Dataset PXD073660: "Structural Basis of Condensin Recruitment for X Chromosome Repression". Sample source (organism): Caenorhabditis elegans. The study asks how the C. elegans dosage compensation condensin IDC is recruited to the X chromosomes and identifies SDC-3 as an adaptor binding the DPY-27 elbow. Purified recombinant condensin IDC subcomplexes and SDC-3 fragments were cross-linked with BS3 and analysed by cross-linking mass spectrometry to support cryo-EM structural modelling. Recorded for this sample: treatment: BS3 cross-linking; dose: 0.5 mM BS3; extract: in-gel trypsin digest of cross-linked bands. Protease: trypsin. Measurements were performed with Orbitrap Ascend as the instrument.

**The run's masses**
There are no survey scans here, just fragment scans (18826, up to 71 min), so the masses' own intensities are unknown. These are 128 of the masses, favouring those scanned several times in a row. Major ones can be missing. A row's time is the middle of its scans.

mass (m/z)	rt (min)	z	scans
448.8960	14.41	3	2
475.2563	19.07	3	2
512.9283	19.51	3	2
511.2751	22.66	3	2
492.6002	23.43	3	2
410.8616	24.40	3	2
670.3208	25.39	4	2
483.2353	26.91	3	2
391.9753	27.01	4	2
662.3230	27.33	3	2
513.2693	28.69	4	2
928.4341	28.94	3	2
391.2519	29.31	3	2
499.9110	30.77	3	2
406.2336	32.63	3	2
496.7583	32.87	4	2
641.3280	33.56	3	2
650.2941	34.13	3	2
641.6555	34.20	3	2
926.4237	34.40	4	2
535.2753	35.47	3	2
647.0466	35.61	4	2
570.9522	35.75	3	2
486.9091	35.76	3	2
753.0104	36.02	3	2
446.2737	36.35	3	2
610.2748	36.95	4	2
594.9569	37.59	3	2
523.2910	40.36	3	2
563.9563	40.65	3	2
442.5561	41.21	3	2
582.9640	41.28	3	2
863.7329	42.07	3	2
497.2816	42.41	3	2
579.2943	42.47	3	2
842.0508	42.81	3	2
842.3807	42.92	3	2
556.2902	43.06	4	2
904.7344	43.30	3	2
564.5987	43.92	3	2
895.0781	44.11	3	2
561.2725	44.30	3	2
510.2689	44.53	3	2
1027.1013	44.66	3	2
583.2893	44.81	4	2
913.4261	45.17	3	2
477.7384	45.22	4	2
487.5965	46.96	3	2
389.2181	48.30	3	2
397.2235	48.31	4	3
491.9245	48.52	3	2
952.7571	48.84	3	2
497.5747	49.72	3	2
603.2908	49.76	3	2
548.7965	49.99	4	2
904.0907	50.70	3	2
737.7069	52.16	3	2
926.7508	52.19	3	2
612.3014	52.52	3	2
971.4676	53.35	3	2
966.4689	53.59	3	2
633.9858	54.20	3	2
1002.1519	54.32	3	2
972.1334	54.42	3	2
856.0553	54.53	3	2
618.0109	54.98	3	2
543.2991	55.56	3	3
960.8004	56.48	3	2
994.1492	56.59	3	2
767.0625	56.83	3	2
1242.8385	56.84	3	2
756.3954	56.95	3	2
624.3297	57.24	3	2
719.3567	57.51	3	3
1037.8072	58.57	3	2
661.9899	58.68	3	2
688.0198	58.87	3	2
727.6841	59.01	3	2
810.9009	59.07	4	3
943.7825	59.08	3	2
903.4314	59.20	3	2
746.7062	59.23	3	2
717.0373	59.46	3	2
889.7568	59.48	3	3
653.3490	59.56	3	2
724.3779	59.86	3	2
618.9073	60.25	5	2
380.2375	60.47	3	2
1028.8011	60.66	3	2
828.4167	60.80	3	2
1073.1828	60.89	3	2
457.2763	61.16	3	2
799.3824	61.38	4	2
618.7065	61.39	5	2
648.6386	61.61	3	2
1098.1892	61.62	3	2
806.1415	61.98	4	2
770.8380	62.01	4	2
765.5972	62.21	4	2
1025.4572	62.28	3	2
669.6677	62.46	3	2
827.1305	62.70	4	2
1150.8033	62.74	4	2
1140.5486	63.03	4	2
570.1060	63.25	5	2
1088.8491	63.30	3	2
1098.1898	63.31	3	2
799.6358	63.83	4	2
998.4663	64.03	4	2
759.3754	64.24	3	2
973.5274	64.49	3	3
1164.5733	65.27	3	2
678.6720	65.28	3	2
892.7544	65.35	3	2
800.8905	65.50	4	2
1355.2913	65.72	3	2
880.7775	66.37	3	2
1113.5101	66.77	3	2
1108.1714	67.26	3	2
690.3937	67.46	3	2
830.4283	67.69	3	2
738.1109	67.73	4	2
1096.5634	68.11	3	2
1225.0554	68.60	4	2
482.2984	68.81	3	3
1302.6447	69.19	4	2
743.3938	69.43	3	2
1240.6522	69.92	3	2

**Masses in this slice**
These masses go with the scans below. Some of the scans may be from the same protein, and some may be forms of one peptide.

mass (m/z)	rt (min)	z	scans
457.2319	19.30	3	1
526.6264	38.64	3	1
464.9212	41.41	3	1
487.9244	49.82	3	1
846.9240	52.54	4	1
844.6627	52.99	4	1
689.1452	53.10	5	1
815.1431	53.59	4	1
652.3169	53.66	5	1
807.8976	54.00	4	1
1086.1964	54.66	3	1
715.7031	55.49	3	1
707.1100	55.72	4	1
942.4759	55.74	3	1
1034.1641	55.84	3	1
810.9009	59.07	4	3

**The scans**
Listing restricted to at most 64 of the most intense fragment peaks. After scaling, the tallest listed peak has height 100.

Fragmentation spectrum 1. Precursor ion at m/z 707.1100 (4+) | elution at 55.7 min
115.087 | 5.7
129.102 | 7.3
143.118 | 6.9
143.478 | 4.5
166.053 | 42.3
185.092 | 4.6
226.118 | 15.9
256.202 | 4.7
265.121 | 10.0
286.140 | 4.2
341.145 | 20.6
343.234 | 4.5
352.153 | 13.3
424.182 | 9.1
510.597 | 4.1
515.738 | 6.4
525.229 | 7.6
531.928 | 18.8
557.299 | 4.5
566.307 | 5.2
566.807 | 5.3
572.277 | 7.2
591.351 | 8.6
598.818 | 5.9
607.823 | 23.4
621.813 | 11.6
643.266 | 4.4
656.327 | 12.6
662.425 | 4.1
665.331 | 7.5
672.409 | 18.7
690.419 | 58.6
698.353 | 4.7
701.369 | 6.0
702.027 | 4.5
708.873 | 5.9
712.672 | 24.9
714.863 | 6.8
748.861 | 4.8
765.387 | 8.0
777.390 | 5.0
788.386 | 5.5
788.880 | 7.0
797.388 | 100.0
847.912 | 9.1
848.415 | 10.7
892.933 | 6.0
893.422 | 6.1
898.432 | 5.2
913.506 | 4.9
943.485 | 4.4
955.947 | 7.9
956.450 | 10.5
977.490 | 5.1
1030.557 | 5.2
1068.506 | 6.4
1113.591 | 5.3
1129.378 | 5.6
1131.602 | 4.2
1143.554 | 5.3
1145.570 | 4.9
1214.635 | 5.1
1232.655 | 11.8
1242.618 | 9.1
Assignment: KTIFTVPQDTTPGATSNDLHHLVSVM[+15.9949] [90%]
Source protein: Condensin complex subunit 1 (dpy-28, Q9U2M1)
Matched peaks: 166.053 = y1+, 226.118 = internal PQ, 265.121 = y2+, 341.145 = internal PQD, 343.234 = b3+, 352.153 = y3+, 531.928 = y15+++, 557.299 = b10-H2O++, 566.307 = b10++, 566.807 = b10++ iso1, 591.351 = b5+, 607.823 = b11-H2O++, 662.425 = a6+, 672.409 = b6-H2O+, 690.419 = b6+, 701.369 = y6+, 712.672 = y20+++, 748.861 = y14++, 765.387 = y15-CH4SO++, 788.386 = y15-H2O++, 788.880 = y15-NH3++, 797.388 = y15++, 847.912 = y16++, 848.415 = y16++ iso1, 898.432 = y17++, 955.947 = y18++, 956.450 = y18++ iso1, 1030.557 = b9+, 1068.506 = y20++, 1113.591 = b10-H2O+, 1131.602 = b10+, 1214.635 = b11-H2O+, 1232.655 = b11+

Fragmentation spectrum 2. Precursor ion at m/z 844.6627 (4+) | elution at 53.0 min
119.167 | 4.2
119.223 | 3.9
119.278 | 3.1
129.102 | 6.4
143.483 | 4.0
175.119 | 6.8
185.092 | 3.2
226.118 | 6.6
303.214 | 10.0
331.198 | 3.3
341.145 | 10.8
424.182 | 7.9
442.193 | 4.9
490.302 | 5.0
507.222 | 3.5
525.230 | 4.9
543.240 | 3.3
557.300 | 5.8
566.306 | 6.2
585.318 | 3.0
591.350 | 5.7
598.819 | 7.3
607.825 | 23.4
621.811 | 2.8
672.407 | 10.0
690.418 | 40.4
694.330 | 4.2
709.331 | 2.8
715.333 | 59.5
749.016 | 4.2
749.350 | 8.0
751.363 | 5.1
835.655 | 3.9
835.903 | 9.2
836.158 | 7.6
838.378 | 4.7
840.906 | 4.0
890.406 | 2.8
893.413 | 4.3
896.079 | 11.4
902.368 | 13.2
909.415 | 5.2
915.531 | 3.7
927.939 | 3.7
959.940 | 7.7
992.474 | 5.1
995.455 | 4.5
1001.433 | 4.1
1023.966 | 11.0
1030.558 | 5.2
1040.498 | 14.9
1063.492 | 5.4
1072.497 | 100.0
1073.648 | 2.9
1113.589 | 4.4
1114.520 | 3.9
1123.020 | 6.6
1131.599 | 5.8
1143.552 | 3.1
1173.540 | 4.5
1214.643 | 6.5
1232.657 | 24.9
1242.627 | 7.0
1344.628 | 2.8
Compared with scan 1, the neutral mass is about 550.21 Da heavier. Recurring here: scan 1's b5+, b6+, b9+, b10+, b10++ and b11+. Moved by the same mass, divided by the ion's charge: scan 1's y3+ to 902.368 (y7+ here), y14++ to 1023.966 (y18++ here), y15++ to 1072.497 (y19++ here), y15+++ to 715.333 (y19+++ here), y16++ to 1123.020 (y20++ here).
Assignment: KTIFTVPQDTTPGATSNDLHHLVSVM[+15.9949]C[+47.9847]DKR [85%]
Source protein: Condensin complex subunit 1 (dpy-28, Q9U2M1)
Matched peaks: 175.119 = y1+, 226.118 = internal PQ, 303.214 = y2+, 341.145 = internal PQD, 442.193 = internal PQDT, 490.302 = b4+, 543.240 = internal PQDTT, 557.300 = b10-H2O++, 566.306 = b10++, 591.350 = b5+, 607.825 = b11-H2O++, 672.407 = b6-H2O+, 690.418 = b6+, 715.333 = y19+++, 749.016 = y20+++, 749.350 = y20+++ iso1, 751.363 = y12++, 896.079 = y24+++, 902.368 = y7+, 909.415 = y15++, 915.531 = b8+, 927.939 = y16-CH4SO++, 959.940 = y16++, 995.455 = y17++, 1001.433 = y8+, 1023.966 = y18++, 1030.558 = b9+, 1040.498 = y19-CH4SO++, 1063.492 = y19-H2O++, 1072.497 = y19++, 1113.589 = b10-H2O+, 1114.520 = y9+, 1123.020 = y20++, 1131.599 = b10+, 1173.540 = y21++, 1214.643 = b11-H2O+, 1232.657 = b11+

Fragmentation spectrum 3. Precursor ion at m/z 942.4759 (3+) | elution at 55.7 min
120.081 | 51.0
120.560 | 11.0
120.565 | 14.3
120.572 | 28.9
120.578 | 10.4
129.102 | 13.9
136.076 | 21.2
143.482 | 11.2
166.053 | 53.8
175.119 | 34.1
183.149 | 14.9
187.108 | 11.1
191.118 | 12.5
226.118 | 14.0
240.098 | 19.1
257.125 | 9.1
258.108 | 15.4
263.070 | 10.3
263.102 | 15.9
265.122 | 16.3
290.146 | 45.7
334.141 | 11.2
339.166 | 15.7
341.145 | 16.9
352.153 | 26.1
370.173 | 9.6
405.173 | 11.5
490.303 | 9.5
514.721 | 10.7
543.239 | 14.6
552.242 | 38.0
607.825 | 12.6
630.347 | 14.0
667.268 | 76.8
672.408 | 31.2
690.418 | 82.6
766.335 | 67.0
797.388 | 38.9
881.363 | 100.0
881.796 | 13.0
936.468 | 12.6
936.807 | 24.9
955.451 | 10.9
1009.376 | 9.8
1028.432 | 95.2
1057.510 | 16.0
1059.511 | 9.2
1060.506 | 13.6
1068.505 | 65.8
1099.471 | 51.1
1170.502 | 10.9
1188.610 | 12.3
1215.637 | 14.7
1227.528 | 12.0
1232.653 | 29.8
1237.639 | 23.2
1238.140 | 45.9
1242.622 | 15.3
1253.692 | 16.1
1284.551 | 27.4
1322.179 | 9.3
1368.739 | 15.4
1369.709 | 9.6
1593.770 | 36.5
The same neutral mass as scan 1, at another charge and at about the same time. The peaks in common include that scan's b6+, b11+, y1+, y2+, y3+, y15++ and y20++.
Assignment: KTIFTVPQDTTPGATSNDLHHLVSVM[+15.9949] [60%]
Source protein: Condensin complex subunit 1 (dpy-28, Q9U2M1), if the peptide is right
Matched peaks: 120.081 = immonium F, 166.053 = y1+, 226.118 = internal PGA, 265.122 = y2+, 334.141 = y3-H2O+, 341.145 = internal PQD, 352.153 = y3+, 490.303 = b4+, 543.239 = internal PQDTT, 607.825 = b11-H2O++, 672.408 = b6-H2O+, 690.418 = b6+, 797.388 = y15++, 936.468 = p-H2O+++, 936.807 = p-NH3+++, 1068.505 = y20++, 1232.653 = b11+, 1237.639 = b23++, 1238.140 = b23++ iso1, 1322.179 = b25-NH3++, 1369.709 = b13-NH3+, 1593.770 = y15+

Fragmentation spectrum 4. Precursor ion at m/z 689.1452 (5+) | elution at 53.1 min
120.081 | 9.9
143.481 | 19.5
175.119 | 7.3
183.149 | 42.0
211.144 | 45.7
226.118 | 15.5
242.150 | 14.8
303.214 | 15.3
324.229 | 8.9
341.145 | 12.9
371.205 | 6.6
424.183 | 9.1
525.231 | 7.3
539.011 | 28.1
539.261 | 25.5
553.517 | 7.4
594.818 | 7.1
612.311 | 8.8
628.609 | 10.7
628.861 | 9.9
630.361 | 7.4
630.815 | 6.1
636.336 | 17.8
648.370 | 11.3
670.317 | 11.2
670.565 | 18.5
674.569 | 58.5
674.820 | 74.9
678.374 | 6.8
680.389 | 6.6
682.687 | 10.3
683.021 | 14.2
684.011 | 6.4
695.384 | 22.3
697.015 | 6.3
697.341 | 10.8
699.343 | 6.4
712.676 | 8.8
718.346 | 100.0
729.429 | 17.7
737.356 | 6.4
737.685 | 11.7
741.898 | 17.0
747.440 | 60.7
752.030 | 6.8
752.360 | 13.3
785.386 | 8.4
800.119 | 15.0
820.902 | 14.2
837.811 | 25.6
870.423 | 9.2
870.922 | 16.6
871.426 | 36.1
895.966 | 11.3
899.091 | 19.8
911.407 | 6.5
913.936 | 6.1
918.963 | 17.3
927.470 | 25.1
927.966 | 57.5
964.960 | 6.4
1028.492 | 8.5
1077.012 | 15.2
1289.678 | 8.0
Assignment: K[+57.0215]TIFTVPQDTTPGATSNDLHHLVSVM[+15.9949]C[+57.0215]DKR [20%]; [+57.0215]-KTIFTVPQDTTPGATSNDLHHLVSVM[+15.9949]C[+57.0215]DKR [15%]
Source protein: Condensin complex subunit 1 (dpy-28, Q9U2M1), if the peptide is right
Matched peaks (best match): 120.081 = immonium F, 175.119 = y1+, 226.118 = internal PGA, 303.214 = y2+, 341.145 = internal PQD, 594.818 = b10++, 630.361 = b5-H2O+, 630.815 = y10++, 636.336 = b11-H2O++, 648.370 = b5+, 699.343 = y11++, 718.346 = y19+++, 729.429 = b6-H2O+, 747.440 = b6+, 752.030 = y20+++, 752.360 = y20+++ iso1, 870.423 = y14++, 870.922 = y14++ iso1, 899.091 = y24+++, 911.407 = y7+, 913.936 = y15++, 1028.492 = y18++, 1077.012 = y19++, 1289.678 = b11+

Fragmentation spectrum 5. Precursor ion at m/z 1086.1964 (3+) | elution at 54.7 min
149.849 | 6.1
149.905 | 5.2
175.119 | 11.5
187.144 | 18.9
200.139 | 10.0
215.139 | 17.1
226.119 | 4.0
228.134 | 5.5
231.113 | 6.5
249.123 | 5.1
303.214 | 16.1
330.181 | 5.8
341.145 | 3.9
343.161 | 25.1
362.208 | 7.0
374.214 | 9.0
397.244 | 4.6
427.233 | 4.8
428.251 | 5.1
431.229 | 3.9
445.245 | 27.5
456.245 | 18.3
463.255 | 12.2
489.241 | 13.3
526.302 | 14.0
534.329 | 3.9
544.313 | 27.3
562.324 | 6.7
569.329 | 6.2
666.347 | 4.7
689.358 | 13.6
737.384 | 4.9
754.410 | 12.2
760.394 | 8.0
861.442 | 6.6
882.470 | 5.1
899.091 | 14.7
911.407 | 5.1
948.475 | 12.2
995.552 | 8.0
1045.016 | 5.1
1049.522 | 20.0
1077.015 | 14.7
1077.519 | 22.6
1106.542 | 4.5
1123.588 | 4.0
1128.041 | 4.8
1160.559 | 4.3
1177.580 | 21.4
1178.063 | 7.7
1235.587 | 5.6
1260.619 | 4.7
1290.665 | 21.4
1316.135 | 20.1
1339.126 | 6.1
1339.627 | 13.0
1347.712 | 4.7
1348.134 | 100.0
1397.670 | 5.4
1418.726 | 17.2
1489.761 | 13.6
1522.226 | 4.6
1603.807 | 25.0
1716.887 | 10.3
Assignment: TIFTVPQDTTPGATSNDLHHLVSVM[+15.9949]C[+57.0215]DKR [90%]
Source protein: Condensin complex subunit 1 (dpy-28, Q9U2M1)
Matched peaks: 175.119 = y1+, 187.144 = a2+, 215.139 = b2+, 226.119 = internal PQ, 231.113 = internal FT-H2O, 249.123 = internal FT, 303.214 = y2+, 341.145 = internal PQD, 343.161 = internal NDL, 362.208 = b3+, 445.245 = b4-H2O+, 463.255 = b4+, 534.329 = a5+, 544.313 = b5-H2O+, 562.324 = b5+, 911.407 = y7+, 1045.016 = y19-CH4SO++, 1077.015 = y19++, 1077.519 = y19++ iso1, 1106.542 = y9-NH3+, 1178.063 = y21++, 1235.587 = y22++, 1260.619 = y10+, 1316.135 = y24-CH4SO++, 1339.126 = y24-H2O++, 1339.627 = y24-NH3++, 1348.134 = y24++, 1397.670 = y11+

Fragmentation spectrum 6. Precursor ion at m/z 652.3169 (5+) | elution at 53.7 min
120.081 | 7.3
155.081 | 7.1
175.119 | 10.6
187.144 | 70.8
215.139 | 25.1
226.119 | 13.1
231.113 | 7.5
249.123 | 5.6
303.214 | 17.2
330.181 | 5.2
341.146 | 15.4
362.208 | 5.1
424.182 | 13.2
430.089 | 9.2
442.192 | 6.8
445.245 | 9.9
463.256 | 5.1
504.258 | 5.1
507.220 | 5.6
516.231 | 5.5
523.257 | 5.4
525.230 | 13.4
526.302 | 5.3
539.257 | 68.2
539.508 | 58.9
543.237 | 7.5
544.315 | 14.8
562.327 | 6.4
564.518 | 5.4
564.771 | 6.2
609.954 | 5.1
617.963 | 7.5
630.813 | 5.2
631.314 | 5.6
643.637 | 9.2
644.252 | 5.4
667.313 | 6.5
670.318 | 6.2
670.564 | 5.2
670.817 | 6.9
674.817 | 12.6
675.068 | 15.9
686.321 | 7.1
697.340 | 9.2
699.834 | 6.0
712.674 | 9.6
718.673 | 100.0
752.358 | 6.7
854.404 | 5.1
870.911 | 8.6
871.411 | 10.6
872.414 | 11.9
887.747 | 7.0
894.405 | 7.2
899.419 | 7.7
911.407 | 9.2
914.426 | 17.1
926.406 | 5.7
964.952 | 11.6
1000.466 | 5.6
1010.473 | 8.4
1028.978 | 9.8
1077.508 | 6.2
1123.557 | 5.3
Relative to scan 5, this peptide measures about 0.98 Da heavier. The peaks in common include that scan's b2+, b3+, b4+, b5+, y1+, y2+ and y7+. Moved by the same mass, divided by the ion's charge: that scan's y19++ to 1077.508.
Assignment: TIFTVPQDTTPGATSN[+0.9840]DLHHLVSVM[+15.9949]C[+57.0215]DKR [75%]
Source protein: Condensin complex subunit 1 (dpy-28, Q9U2M1), if the peptide is right
Matched peaks: 120.081 = immonium F, 155.081 = internal PG, 175.119 = y1+, 187.144 = a2+, 215.139 = b2+, 226.119 = internal PQ, 231.113 = internal FT-H2O, 249.123 = internal FT, 303.214 = y2+, 341.146 = internal PQD, 362.208 = b3+, 442.192 = internal PQDT, 445.245 = b4-H2O+, 463.256 = b4+, 504.258 = y12+++, 543.237 = internal PQDTT, 544.315 = b5-H2O+, 562.327 = b5+, 609.954 = y15+++, 630.813 = y10++, 631.314 = y10++ iso1, 643.637 = y16+++, 667.313 = y17+++, 686.321 = y18+++, 718.673 = y19+++, 752.358 = y20+++, 870.911 = y14++, 871.411 = y14++ iso1, 899.419 = y24+++, 911.407 = y7+, 914.426 = y15++, 964.952 = y16++, 1000.466 = y17++, 1010.473 = y8+, 1028.978 = y18++, 1077.508 = y19++, 1123.557 = y9+

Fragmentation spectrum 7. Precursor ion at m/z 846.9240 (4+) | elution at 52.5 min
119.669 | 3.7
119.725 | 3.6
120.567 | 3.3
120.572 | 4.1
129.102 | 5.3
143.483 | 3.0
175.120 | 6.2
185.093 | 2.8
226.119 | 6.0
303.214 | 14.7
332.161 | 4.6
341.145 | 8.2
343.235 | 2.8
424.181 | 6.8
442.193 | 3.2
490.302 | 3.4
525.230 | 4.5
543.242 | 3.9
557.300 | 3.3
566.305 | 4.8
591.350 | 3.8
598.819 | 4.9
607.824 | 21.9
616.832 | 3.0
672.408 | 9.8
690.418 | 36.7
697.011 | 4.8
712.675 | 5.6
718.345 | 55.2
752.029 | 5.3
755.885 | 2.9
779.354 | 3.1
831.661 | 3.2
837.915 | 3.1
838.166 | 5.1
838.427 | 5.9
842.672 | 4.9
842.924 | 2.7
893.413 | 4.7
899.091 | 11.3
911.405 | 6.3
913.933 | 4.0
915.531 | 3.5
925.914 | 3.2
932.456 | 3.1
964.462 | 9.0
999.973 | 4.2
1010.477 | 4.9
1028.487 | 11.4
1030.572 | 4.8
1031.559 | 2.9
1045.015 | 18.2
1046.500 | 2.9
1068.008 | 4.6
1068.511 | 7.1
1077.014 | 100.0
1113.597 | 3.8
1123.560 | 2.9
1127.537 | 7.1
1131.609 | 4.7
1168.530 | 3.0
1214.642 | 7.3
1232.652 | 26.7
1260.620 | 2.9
Relative to scan 2, this peptide measures about 9.05 Da heavier. Recurring here: scan 2's b5+, b6+, b8+, b10+, b10++, b11+, y1+ and y2+. Shifted by that mass, divided by the ion's charge: scan 2's y7+ to 911.405, y8+ to 1010.477, y9+ to 1123.560, y12++ to 755.885, y15++ to 913.933.
Assignment: KTIFTVPQDTTPGATSNDLHHLVSVM[+15.9949]C[+57.0215]DKR [99%]
Source protein: Condensin complex subunit 1 (dpy-28, Q9U2M1)
Matched peaks: 175.120 = y1+, 226.119 = internal PQ, 303.214 = y2+, 341.145 = internal PQD, 343.235 = b3+, 442.193 = internal PQDT, 490.302 = b4+, 543.242 = internal PQDTT, 557.300 = b10-H2O++, 566.305 = b10++, 591.350 = b5+, 607.824 = b11-H2O++, 616.832 = b11++, 672.408 = b6-H2O+, 690.418 = b6+, 718.345 = y19+++, 752.029 = y20+++, 755.885 = y12++, 842.672 = p-NH3++++, 842.924 = p-NH3++++ iso1, 899.091 = y24+++, 911.405 = y7+, 913.933 = y15++, 915.531 = b8+, 932.456 = y16-CH4SO++, 964.462 = y16++, 999.973 = y17++, 1010.477 = y8+, 1028.487 = y18++, 1045.015 = y19-CH4SO++, 1068.008 = y19-H2O++, 1068.511 = y19-NH3++, 1077.014 = y19++, 1113.597 = b10-H2O+, 1123.560 = y9+, 1127.537 = y20++, 1131.609 = b10+, 1214.642 = b11-H2O+, 1232.652 = b11+, 1260.620 = y10+

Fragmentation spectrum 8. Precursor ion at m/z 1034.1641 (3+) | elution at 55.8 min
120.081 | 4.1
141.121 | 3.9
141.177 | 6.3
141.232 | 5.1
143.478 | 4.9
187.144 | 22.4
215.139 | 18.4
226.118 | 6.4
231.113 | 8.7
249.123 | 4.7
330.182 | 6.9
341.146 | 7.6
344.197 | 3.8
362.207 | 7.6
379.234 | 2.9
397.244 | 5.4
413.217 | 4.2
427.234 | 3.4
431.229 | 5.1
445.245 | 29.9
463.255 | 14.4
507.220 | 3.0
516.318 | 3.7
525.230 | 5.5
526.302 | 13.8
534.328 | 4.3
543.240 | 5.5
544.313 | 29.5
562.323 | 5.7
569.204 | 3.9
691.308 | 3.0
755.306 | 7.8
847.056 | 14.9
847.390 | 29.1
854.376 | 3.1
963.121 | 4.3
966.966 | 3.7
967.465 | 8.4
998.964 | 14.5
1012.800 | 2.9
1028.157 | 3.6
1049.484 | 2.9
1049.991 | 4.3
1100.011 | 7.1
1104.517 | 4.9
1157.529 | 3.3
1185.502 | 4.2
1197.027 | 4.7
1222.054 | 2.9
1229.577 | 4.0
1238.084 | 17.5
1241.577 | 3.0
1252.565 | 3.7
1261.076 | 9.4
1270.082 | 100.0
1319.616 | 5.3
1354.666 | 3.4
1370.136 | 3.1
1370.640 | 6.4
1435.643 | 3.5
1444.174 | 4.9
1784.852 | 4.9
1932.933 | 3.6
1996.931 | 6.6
Relative to scan 5, the neutral mass is about 156.10 Da lighter. Shared peaks include that scan's b2+, b3+, b4+ and b5+. Moved by the same mass, divided by the ion's charge: that scan's y7+ to 755.306 (y6+ here), y10+ to 1104.517 (y9+ here), y11+ to 1241.577 (y10+ here), y19++ to 998.964 (y18++ here), y21++ to 1100.011 (y20++ here).
Assignment: TIFTVPQDTTPGATSNDLHHLVSVM[+15.9949]C[+57.0215]DK [99%]
Source protein: Condensin complex subunit 1 (dpy-28, Q9U2M1)
Matched peaks: 120.081 = immonium F, 187.144 = a2+, 215.139 = b2+, 226.118 = internal PQ, 231.113 = internal FT-H2O, 249.123 = internal FT, 341.146 = internal PQD, 344.197 = b3-H2O+, 362.207 = b3+, 445.245 = b4-H2O+, 463.255 = b4+, 534.328 = a5+, 543.240 = internal PQDTT, 544.313 = b5-H2O+, 562.323 = b5+, 569.204 = y4+, 691.308 = y6-CH4SO+, 755.306 = y6+, 854.376 = y7+, 966.966 = y18-CH4SO++, 967.465 = y8+, 998.964 = y18++, 1028.157 = p-H2O+++, 1049.484 = y19++, 1049.991 = y19++ iso1, 1100.011 = y20++, 1104.517 = y9+, 1157.529 = y21++, 1238.084 = y23-CH4SO++, 1241.577 = y10+, 1261.076 = y23-H2O++, 1270.082 = y23++, 1319.616 = y24++, 1354.666 = y11+, 1370.136 = y25++, 1370.640 = y25++ iso1, 1932.933 = y18-CH4SO+

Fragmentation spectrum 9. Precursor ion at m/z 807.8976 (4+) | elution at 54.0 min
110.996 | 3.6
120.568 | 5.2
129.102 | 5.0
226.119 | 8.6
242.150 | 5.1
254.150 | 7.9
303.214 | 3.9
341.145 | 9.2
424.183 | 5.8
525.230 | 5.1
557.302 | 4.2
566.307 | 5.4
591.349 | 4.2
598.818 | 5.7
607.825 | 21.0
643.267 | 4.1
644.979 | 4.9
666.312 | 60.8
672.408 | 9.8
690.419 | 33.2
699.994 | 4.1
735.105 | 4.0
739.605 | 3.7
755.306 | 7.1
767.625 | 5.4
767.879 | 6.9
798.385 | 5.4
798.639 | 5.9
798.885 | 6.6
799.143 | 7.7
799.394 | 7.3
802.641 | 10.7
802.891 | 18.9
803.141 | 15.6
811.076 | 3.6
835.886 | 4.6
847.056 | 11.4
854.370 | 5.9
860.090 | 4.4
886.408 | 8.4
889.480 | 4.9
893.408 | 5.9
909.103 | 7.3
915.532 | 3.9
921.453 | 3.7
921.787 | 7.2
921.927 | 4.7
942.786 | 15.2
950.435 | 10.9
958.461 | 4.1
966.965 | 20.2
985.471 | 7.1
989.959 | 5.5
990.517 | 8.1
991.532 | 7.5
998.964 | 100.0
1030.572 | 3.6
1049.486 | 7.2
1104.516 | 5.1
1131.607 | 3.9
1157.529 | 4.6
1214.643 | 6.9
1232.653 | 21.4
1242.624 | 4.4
Against scan 8, the neutral mass is about 128.09 Da heavier. Recurring here: scan 8's y6+, y7+, y9+, y18++, y19++ and y21++. Shifted by that mass: that scan's b4+ to 591.349 (b5+ here), b5+ to 690.419 (b6+ here).
Assignment: KTIFTVPQDTTPGATSNDLHHLVSVM[+15.9949]C[+57.0215]DK [90%]
Source protein: Condensin complex subunit 1 (dpy-28, Q9U2M1)
Matched peaks: 129.102 = y1-H2O+, 226.119 = internal PQ, 341.145 = internal PQD, 557.302 = b10-H2O++, 566.307 = b10++, 591.349 = b5+, 607.825 = b11-H2O++, 666.312 = y18+++, 672.408 = b6-H2O+, 690.419 = b6+, 699.994 = y19+++, 755.306 = y6+, 835.886 = y14++, 847.056 = y23+++, 854.370 = y7+, 886.408 = y15++, 915.532 = b8+, 921.927 = y16++, 950.435 = y17++, 966.965 = y18-CH4SO++, 989.959 = y18-H2O++, 998.964 = y18++, 1049.486 = y19++, 1104.516 = y9+, 1131.607 = b10+, 1157.529 = y21++, 1214.643 = b11-H2O+, 1232.653 = b11+

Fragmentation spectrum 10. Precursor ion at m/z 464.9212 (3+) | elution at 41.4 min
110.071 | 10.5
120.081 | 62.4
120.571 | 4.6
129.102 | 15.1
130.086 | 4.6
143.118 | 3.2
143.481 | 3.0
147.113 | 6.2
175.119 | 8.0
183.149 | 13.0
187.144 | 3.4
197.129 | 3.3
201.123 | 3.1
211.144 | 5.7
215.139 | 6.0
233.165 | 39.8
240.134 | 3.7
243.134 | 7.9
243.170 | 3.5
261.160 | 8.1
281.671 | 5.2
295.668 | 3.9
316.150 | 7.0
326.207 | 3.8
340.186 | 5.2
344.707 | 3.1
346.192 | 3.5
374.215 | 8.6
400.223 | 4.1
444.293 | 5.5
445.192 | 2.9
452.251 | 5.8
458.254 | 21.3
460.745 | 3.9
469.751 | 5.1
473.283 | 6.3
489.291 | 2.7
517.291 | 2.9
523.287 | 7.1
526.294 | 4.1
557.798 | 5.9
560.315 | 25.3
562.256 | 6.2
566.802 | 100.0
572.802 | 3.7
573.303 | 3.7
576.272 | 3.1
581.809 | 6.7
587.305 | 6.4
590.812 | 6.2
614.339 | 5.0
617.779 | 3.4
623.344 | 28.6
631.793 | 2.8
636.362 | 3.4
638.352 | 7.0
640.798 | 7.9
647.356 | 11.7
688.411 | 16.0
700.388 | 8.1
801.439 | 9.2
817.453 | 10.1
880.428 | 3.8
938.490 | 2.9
Assignment: FLSDLEKSVAQR [99%]
Source protein: Condensin complex subunit 1 (dpy-28, Q9U2M1)
Matched peaks: 120.081 = immonium F, 175.119 = y1+, 201.123 = internal LS, 215.139 = internal LE-CO, 233.165 = a2+, 243.134 = internal LE, 261.160 = b2+, 316.150 = internal LSD, 344.707 = y6++, 374.215 = y3+, 400.223 = y7-H2O++, 445.192 = internal SDLE, 460.745 = b8++, 473.283 = y4+, 523.287 = y9++, 557.798 = y10-H2O++, 560.315 = y5+, 566.802 = y10++, 614.339 = y11-H2O++, 623.344 = y11++, 688.411 = y6+, 817.453 = y7+

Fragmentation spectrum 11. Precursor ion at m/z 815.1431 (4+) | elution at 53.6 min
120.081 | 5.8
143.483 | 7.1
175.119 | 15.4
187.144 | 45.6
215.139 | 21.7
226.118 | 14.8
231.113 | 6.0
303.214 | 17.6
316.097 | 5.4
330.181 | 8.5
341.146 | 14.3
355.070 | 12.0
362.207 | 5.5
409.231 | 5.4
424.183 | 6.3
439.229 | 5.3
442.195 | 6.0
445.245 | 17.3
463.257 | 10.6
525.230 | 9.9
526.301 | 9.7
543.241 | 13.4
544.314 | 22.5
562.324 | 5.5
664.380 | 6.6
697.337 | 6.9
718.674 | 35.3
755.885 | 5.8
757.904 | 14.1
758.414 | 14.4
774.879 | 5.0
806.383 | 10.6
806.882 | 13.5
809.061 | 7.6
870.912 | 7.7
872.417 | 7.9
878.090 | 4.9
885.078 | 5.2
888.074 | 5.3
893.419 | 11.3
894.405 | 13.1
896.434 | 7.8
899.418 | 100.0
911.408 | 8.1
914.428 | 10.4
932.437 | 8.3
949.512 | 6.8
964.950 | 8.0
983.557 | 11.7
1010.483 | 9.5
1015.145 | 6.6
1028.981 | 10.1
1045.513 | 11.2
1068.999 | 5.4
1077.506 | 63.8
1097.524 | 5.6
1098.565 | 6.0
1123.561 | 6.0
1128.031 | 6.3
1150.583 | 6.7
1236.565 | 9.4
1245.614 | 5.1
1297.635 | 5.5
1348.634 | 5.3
Against scan 5, this peptide measures about 0.98 Da heavier. Recurring here: that scan's b2+, b3+, b4+, b5+, y1+, y2+ and y7+. Moved by the same mass, divided by the ion's charge: scan 5's y19++ to 1077.506, y24++ to 1348.634.
Assignment: TIFTVPQDTTPGATSN[+0.9840]DLHHLVSVM[+15.9949]C[+57.0215]DKR [95%]
Source protein: Condensin complex subunit 1 (dpy-28, Q9U2M1)
Matched peaks: 120.081 = immonium F, 175.119 = y1+, 187.144 = a2+, 215.139 = b2+, 226.118 = internal PQ, 303.214 = y2+, 341.146 = internal PQD, 362.207 = b3+, 442.195 = internal PQDT, 445.245 = b4-H2O+, 463.257 = b4+, 543.241 = internal PQDTT, 544.314 = b5-H2O+, 562.324 = b5+, 718.674 = y19+++, 755.885 = y12++, 870.912 = y14++, 899.418 = y24+++, 911.408 = y7+, 914.428 = y15++, 932.437 = y25+++, 964.950 = y16++, 1010.483 = y8+, 1015.145 = y27+++, 1028.981 = y18++, 1045.513 = y19-CH4SO++, 1068.999 = y19-NH3++, 1077.506 = y19++, 1123.561 = y9+, 1128.031 = y20++, 1348.634 = y24++

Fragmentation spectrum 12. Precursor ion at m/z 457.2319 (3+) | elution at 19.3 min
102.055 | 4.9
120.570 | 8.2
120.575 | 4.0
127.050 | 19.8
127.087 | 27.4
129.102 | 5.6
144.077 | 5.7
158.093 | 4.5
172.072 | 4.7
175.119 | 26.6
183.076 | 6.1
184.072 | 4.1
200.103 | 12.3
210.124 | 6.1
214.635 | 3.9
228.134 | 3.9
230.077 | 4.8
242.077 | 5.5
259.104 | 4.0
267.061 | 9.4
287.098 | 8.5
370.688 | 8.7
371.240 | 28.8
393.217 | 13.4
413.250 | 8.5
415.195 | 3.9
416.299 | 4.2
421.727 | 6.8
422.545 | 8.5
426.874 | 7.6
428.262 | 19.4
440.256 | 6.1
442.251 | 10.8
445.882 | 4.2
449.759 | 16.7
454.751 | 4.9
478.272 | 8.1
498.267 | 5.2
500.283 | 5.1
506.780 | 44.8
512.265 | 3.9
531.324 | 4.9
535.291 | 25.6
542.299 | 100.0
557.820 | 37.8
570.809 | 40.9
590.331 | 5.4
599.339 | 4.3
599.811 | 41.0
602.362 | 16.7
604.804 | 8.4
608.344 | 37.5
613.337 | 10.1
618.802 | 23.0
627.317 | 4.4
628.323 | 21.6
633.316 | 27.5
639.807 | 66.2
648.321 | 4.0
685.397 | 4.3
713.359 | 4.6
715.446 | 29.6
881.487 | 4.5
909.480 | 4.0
Assignment: [+57.0215]-NDANIREEPVR [60%]; ND[+57.0215]ANIREEPVR [10%]
Source protein: Condensin complex subunit 1 (dpy-28, Q9U2M1), if the peptide is right
Matched peaks (best match): 102.055 = immonium E, 144.077 = a1+, 158.093 = y1-NH3+, 172.072 = b1+, 175.119 = y1+, 259.104 = a2+, 287.098 = b2+, 371.240 = y3+, 393.217 = y6++, 415.195 = internal REE, 449.759 = y7++, 498.267 = y8-NH3++, 500.283 = y4+, 506.780 = y8++, 542.299 = y9++, 599.811 = y10++, 881.487 = y7-NH3+

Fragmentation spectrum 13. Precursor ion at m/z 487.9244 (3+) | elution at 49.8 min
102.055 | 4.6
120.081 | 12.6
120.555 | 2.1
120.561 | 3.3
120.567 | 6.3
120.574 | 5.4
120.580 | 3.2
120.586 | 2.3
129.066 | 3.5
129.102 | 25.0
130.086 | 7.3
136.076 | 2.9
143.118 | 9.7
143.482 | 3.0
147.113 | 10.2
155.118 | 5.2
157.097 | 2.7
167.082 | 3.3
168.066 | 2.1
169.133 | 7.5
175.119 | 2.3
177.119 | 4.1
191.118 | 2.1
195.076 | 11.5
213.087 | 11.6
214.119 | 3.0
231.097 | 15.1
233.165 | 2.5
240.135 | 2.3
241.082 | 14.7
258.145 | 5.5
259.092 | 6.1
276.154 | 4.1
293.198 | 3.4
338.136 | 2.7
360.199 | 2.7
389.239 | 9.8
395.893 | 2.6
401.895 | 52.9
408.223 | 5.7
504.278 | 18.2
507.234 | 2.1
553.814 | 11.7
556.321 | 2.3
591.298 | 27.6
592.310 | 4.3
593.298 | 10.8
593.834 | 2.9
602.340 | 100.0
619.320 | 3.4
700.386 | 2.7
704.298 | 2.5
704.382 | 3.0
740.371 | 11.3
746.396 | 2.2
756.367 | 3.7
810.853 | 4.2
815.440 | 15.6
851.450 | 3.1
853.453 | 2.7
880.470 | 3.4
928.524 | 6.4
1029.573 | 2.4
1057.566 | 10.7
Assignment: EEPVRFLSDLEK [99%]
Source protein: Condensin complex subunit 1 (dpy-28, Q9U2M1)
Matched peaks: 102.055 = a1+, 120.081 = immonium F, 129.102 = y1-H2O+, 130.086 = y1-NH3+, 147.113 = y1+, 231.097 = a2+, 241.082 = b2-H2O+, 258.145 = y2-H2O+, 259.092 = b2+, 276.154 = y2+, 338.136 = b3-H2O+, 389.239 = y3+, 401.895 = y10+++, 504.278 = y8++, 553.814 = y9++, 591.298 = y5+, 593.298 = b5-H2O+, 602.340 = y10++, 704.382 = y6+, 740.371 = b6-H2O+, 851.450 = y7+, 853.453 = b7-H2O+

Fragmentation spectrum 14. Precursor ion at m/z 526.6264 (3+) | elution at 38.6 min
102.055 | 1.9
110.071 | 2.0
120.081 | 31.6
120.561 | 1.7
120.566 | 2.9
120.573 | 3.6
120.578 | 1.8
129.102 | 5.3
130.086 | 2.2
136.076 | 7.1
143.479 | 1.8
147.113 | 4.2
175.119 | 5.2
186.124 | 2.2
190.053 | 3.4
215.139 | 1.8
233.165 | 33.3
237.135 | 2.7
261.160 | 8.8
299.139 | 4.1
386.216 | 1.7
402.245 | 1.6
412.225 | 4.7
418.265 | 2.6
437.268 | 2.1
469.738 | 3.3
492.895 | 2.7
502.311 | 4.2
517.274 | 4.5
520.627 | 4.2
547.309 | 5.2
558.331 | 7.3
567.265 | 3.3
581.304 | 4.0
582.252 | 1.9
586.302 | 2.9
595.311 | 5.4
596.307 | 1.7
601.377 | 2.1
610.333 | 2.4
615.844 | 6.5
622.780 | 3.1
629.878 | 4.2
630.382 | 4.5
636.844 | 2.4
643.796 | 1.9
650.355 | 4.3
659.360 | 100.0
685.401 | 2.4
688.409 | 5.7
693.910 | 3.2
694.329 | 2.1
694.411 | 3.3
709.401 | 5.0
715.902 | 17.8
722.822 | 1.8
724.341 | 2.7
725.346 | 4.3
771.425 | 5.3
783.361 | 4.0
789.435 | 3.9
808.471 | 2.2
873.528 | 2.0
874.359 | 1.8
Relative to scan 10, the neutral mass is about 185.12 Da heavier. Shared peaks include that scan's b2+. Shifted by that mass, divided by the ion's charge: that scan's y6+ to 873.528 (y7+ here), y6++ to 437.268 (y7++ here), y9++ to 615.844 (y10++ here), y10++ to 659.360 (y11++ here), y11++ to 715.902 (y12++ here).
Assignment: FLSDLEK[+57.0215]SVAQRK [90%]
Source protein: Condensin complex subunit 1 (dpy-28, Q9U2M1)
Matched peaks: 102.055 = immonium E, 120.081 = immonium F, 129.102 = y1-H2O+, 130.086 = y1-NH3+, 147.113 = y1+, 233.165 = a2+, 261.160 = b2+, 437.268 = y7++, 502.311 = y4+, 520.627 = p-H2O+++, 558.331 = y9++, 601.377 = y5+, 615.844 = y10++, 650.355 = y11-H2O++, 659.360 = y11++, 688.409 = y6+, 715.902 = y12++, 789.435 = p++, 873.528 = y7+

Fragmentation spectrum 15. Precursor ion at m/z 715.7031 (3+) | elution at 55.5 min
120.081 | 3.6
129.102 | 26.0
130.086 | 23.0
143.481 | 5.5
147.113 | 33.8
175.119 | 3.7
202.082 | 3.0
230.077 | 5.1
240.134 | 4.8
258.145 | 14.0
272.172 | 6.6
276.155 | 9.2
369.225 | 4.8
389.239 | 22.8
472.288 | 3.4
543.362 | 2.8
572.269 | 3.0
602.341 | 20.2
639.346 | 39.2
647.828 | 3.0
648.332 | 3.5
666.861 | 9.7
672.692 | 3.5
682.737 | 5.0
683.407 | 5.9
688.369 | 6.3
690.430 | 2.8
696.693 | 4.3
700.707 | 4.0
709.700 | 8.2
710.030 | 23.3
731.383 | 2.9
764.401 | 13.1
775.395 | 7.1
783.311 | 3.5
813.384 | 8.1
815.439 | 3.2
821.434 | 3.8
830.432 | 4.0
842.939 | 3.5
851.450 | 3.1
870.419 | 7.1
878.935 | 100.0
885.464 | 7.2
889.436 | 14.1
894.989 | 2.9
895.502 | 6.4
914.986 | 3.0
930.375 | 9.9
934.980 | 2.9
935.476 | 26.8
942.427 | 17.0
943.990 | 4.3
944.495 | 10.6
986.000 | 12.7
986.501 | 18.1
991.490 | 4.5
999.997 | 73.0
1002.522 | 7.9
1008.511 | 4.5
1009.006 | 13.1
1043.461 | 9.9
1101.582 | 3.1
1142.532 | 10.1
Against scan 13, the neutral mass is about 683.34 Da heavier. Shared peaks include scan 13's y1+, y2+, y3+, y7+ and y10++. Moved by the same mass: scan 13's b2+ to 942.427 (b8+ here).
Assignment: NDANIREEPVRFLSDLEK [99%]
Source protein: Condensin complex subunit 1 (dpy-28, Q9U2M1)
Matched peaks: 120.081 = immonium F, 129.102 = y1-H2O+, 130.086 = y1-NH3+, 147.113 = y1+, 202.082 = a2+, 230.077 = b2+, 258.145 = y2-H2O+, 276.155 = y2+, 389.239 = y3+, 602.341 = y10++, 639.346 = y16+++, 647.828 = b11++, 648.332 = b11++ iso1, 666.861 = y11++, 709.700 = p-H2O+++, 710.030 = p-NH3+++, 731.383 = y12++, 813.384 = b7+, 851.450 = y7+, 870.419 = b15-NH3++, 878.935 = b15++, 935.476 = b16++, 942.427 = b8+, 991.490 = b17-NH3++, 999.997 = b17++

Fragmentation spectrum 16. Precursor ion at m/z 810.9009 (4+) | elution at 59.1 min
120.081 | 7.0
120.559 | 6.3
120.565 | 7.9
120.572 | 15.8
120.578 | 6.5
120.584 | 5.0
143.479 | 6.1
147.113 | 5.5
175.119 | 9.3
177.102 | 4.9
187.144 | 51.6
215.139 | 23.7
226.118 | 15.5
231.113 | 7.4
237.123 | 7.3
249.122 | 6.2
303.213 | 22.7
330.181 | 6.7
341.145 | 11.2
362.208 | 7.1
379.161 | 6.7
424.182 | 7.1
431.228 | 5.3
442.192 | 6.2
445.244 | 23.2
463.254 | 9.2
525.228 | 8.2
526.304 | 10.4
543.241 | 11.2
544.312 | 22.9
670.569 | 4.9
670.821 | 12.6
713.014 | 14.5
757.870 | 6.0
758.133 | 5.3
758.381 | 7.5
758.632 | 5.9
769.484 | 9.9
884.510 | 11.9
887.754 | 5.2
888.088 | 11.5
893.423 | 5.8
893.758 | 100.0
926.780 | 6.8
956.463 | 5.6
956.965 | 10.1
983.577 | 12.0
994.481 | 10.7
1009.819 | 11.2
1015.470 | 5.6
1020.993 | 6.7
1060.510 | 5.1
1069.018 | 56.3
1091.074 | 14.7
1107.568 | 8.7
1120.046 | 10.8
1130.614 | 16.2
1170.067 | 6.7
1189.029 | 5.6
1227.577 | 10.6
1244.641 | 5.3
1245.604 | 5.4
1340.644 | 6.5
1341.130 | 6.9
Compared with scan 5, the neutral mass is about 15.99 Da lighter. Recurring here: that scan's b2+, b3+, b4+, y1+ and y2+. Moved by the same mass, divided by the ion's charge: that scan's y19++ to 1069.018, y21++ to 1170.067, y22++ to 1227.577.
Assignment: TIFTVPQDTTPGATSNDLHHLVSVMC[+57.0215]DKR [90%]
Source protein: Condensin complex subunit 1 (dpy-28, Q9U2M1)
Matched peaks: 120.081 = immonium F, 175.119 = y1+, 187.144 = a2+, 215.139 = b2+, 226.118 = internal PQ, 231.113 = internal FT-H2O, 249.122 = internal FT, 303.213 = y2+, 341.145 = internal PQD, 362.208 = b3+, 442.192 = internal PQDT, 445.244 = b4-H2O+, 463.254 = b4+, 543.241 = internal PQDTT, 544.312 = b5-H2O+, 713.014 = y19+++, 893.758 = y24+++, 926.780 = y25+++, 956.463 = y16++, 956.965 = y16++ iso1, 994.481 = y8+, 1060.510 = y19-NH3++, 1069.018 = y19++, 1107.568 = y9+, 1170.067 = y21++, 1227.577 = y22++

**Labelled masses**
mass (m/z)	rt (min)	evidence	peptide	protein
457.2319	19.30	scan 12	[+57.0215]-NDANIREEPVR (uncertain)	dpy-28, if the peptide is right
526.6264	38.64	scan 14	FLSDLEK[+57.0215]SVAQRK	dpy-28
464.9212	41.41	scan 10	FLSDLEKSVAQR	dpy-28
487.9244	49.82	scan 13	EEPVRFLSDLEK	dpy-28
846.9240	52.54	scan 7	KTIFTVPQDTTPGATSNDLHHLVSVM[+15.9949]C[+57.0215]DKR	dpy-28
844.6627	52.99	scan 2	KTIFTVPQDTTPGATSNDLHHLVSVM[+15.9949]C[+47.9847]DKR	dpy-28
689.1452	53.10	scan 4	K[+57.0215]TIFTVPQDTTPGATSNDLHHLVSVM[+15.9949]C[+57.0215]DKR (only a guess)	dpy-28, if the peptide is right
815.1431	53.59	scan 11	TIFTVPQDTTPGATSN[+0.9840]DLHHLVSVM[+15.9949]C[+57.0215]DKR	dpy-28
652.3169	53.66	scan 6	TIFTVPQDTTPGATSN[+0.9840]DLHHLVSVM[+15.9949]C[+57.0215]DKR (uncertain)	dpy-28, if the peptide is right
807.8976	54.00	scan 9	KTIFTVPQDTTPGATSNDLHHLVSVM[+15.9949]C[+57.0215]DK	dpy-28
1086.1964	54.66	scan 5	TIFTVPQDTTPGATSNDLHHLVSVM[+15.9949]C[+57.0215]DKR	dpy-28
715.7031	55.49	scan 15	NDANIREEPVRFLSDLEK	dpy-28
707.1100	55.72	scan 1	KTIFTVPQDTTPGATSNDLHHLVSVM[+15.9949]	dpy-28
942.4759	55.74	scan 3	KTIFTVPQDTTPGATSNDLHHLVSVM[+15.9949] (uncertain)	dpy-28, if the peptide is right
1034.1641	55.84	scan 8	TIFTVPQDTTPGATSNDLHHLVSVM[+15.9949]C[+57.0215]DK	dpy-28
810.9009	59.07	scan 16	TIFTVPQDTTPGATSNDLHHLVSVMC[+57.0215]DKR	dpy-28

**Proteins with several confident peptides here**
- Scans 1, 2, 5, 7, 8, 9, 10, 11, 13, 14, 15 and 16: 9 peptides of Condensin complex subunit 1 (dpy-28, Q9U2M1). These scans cover residues 1061-1113 of its 1499 residues. Scans 3, 4, 6 and 12 may belong here too.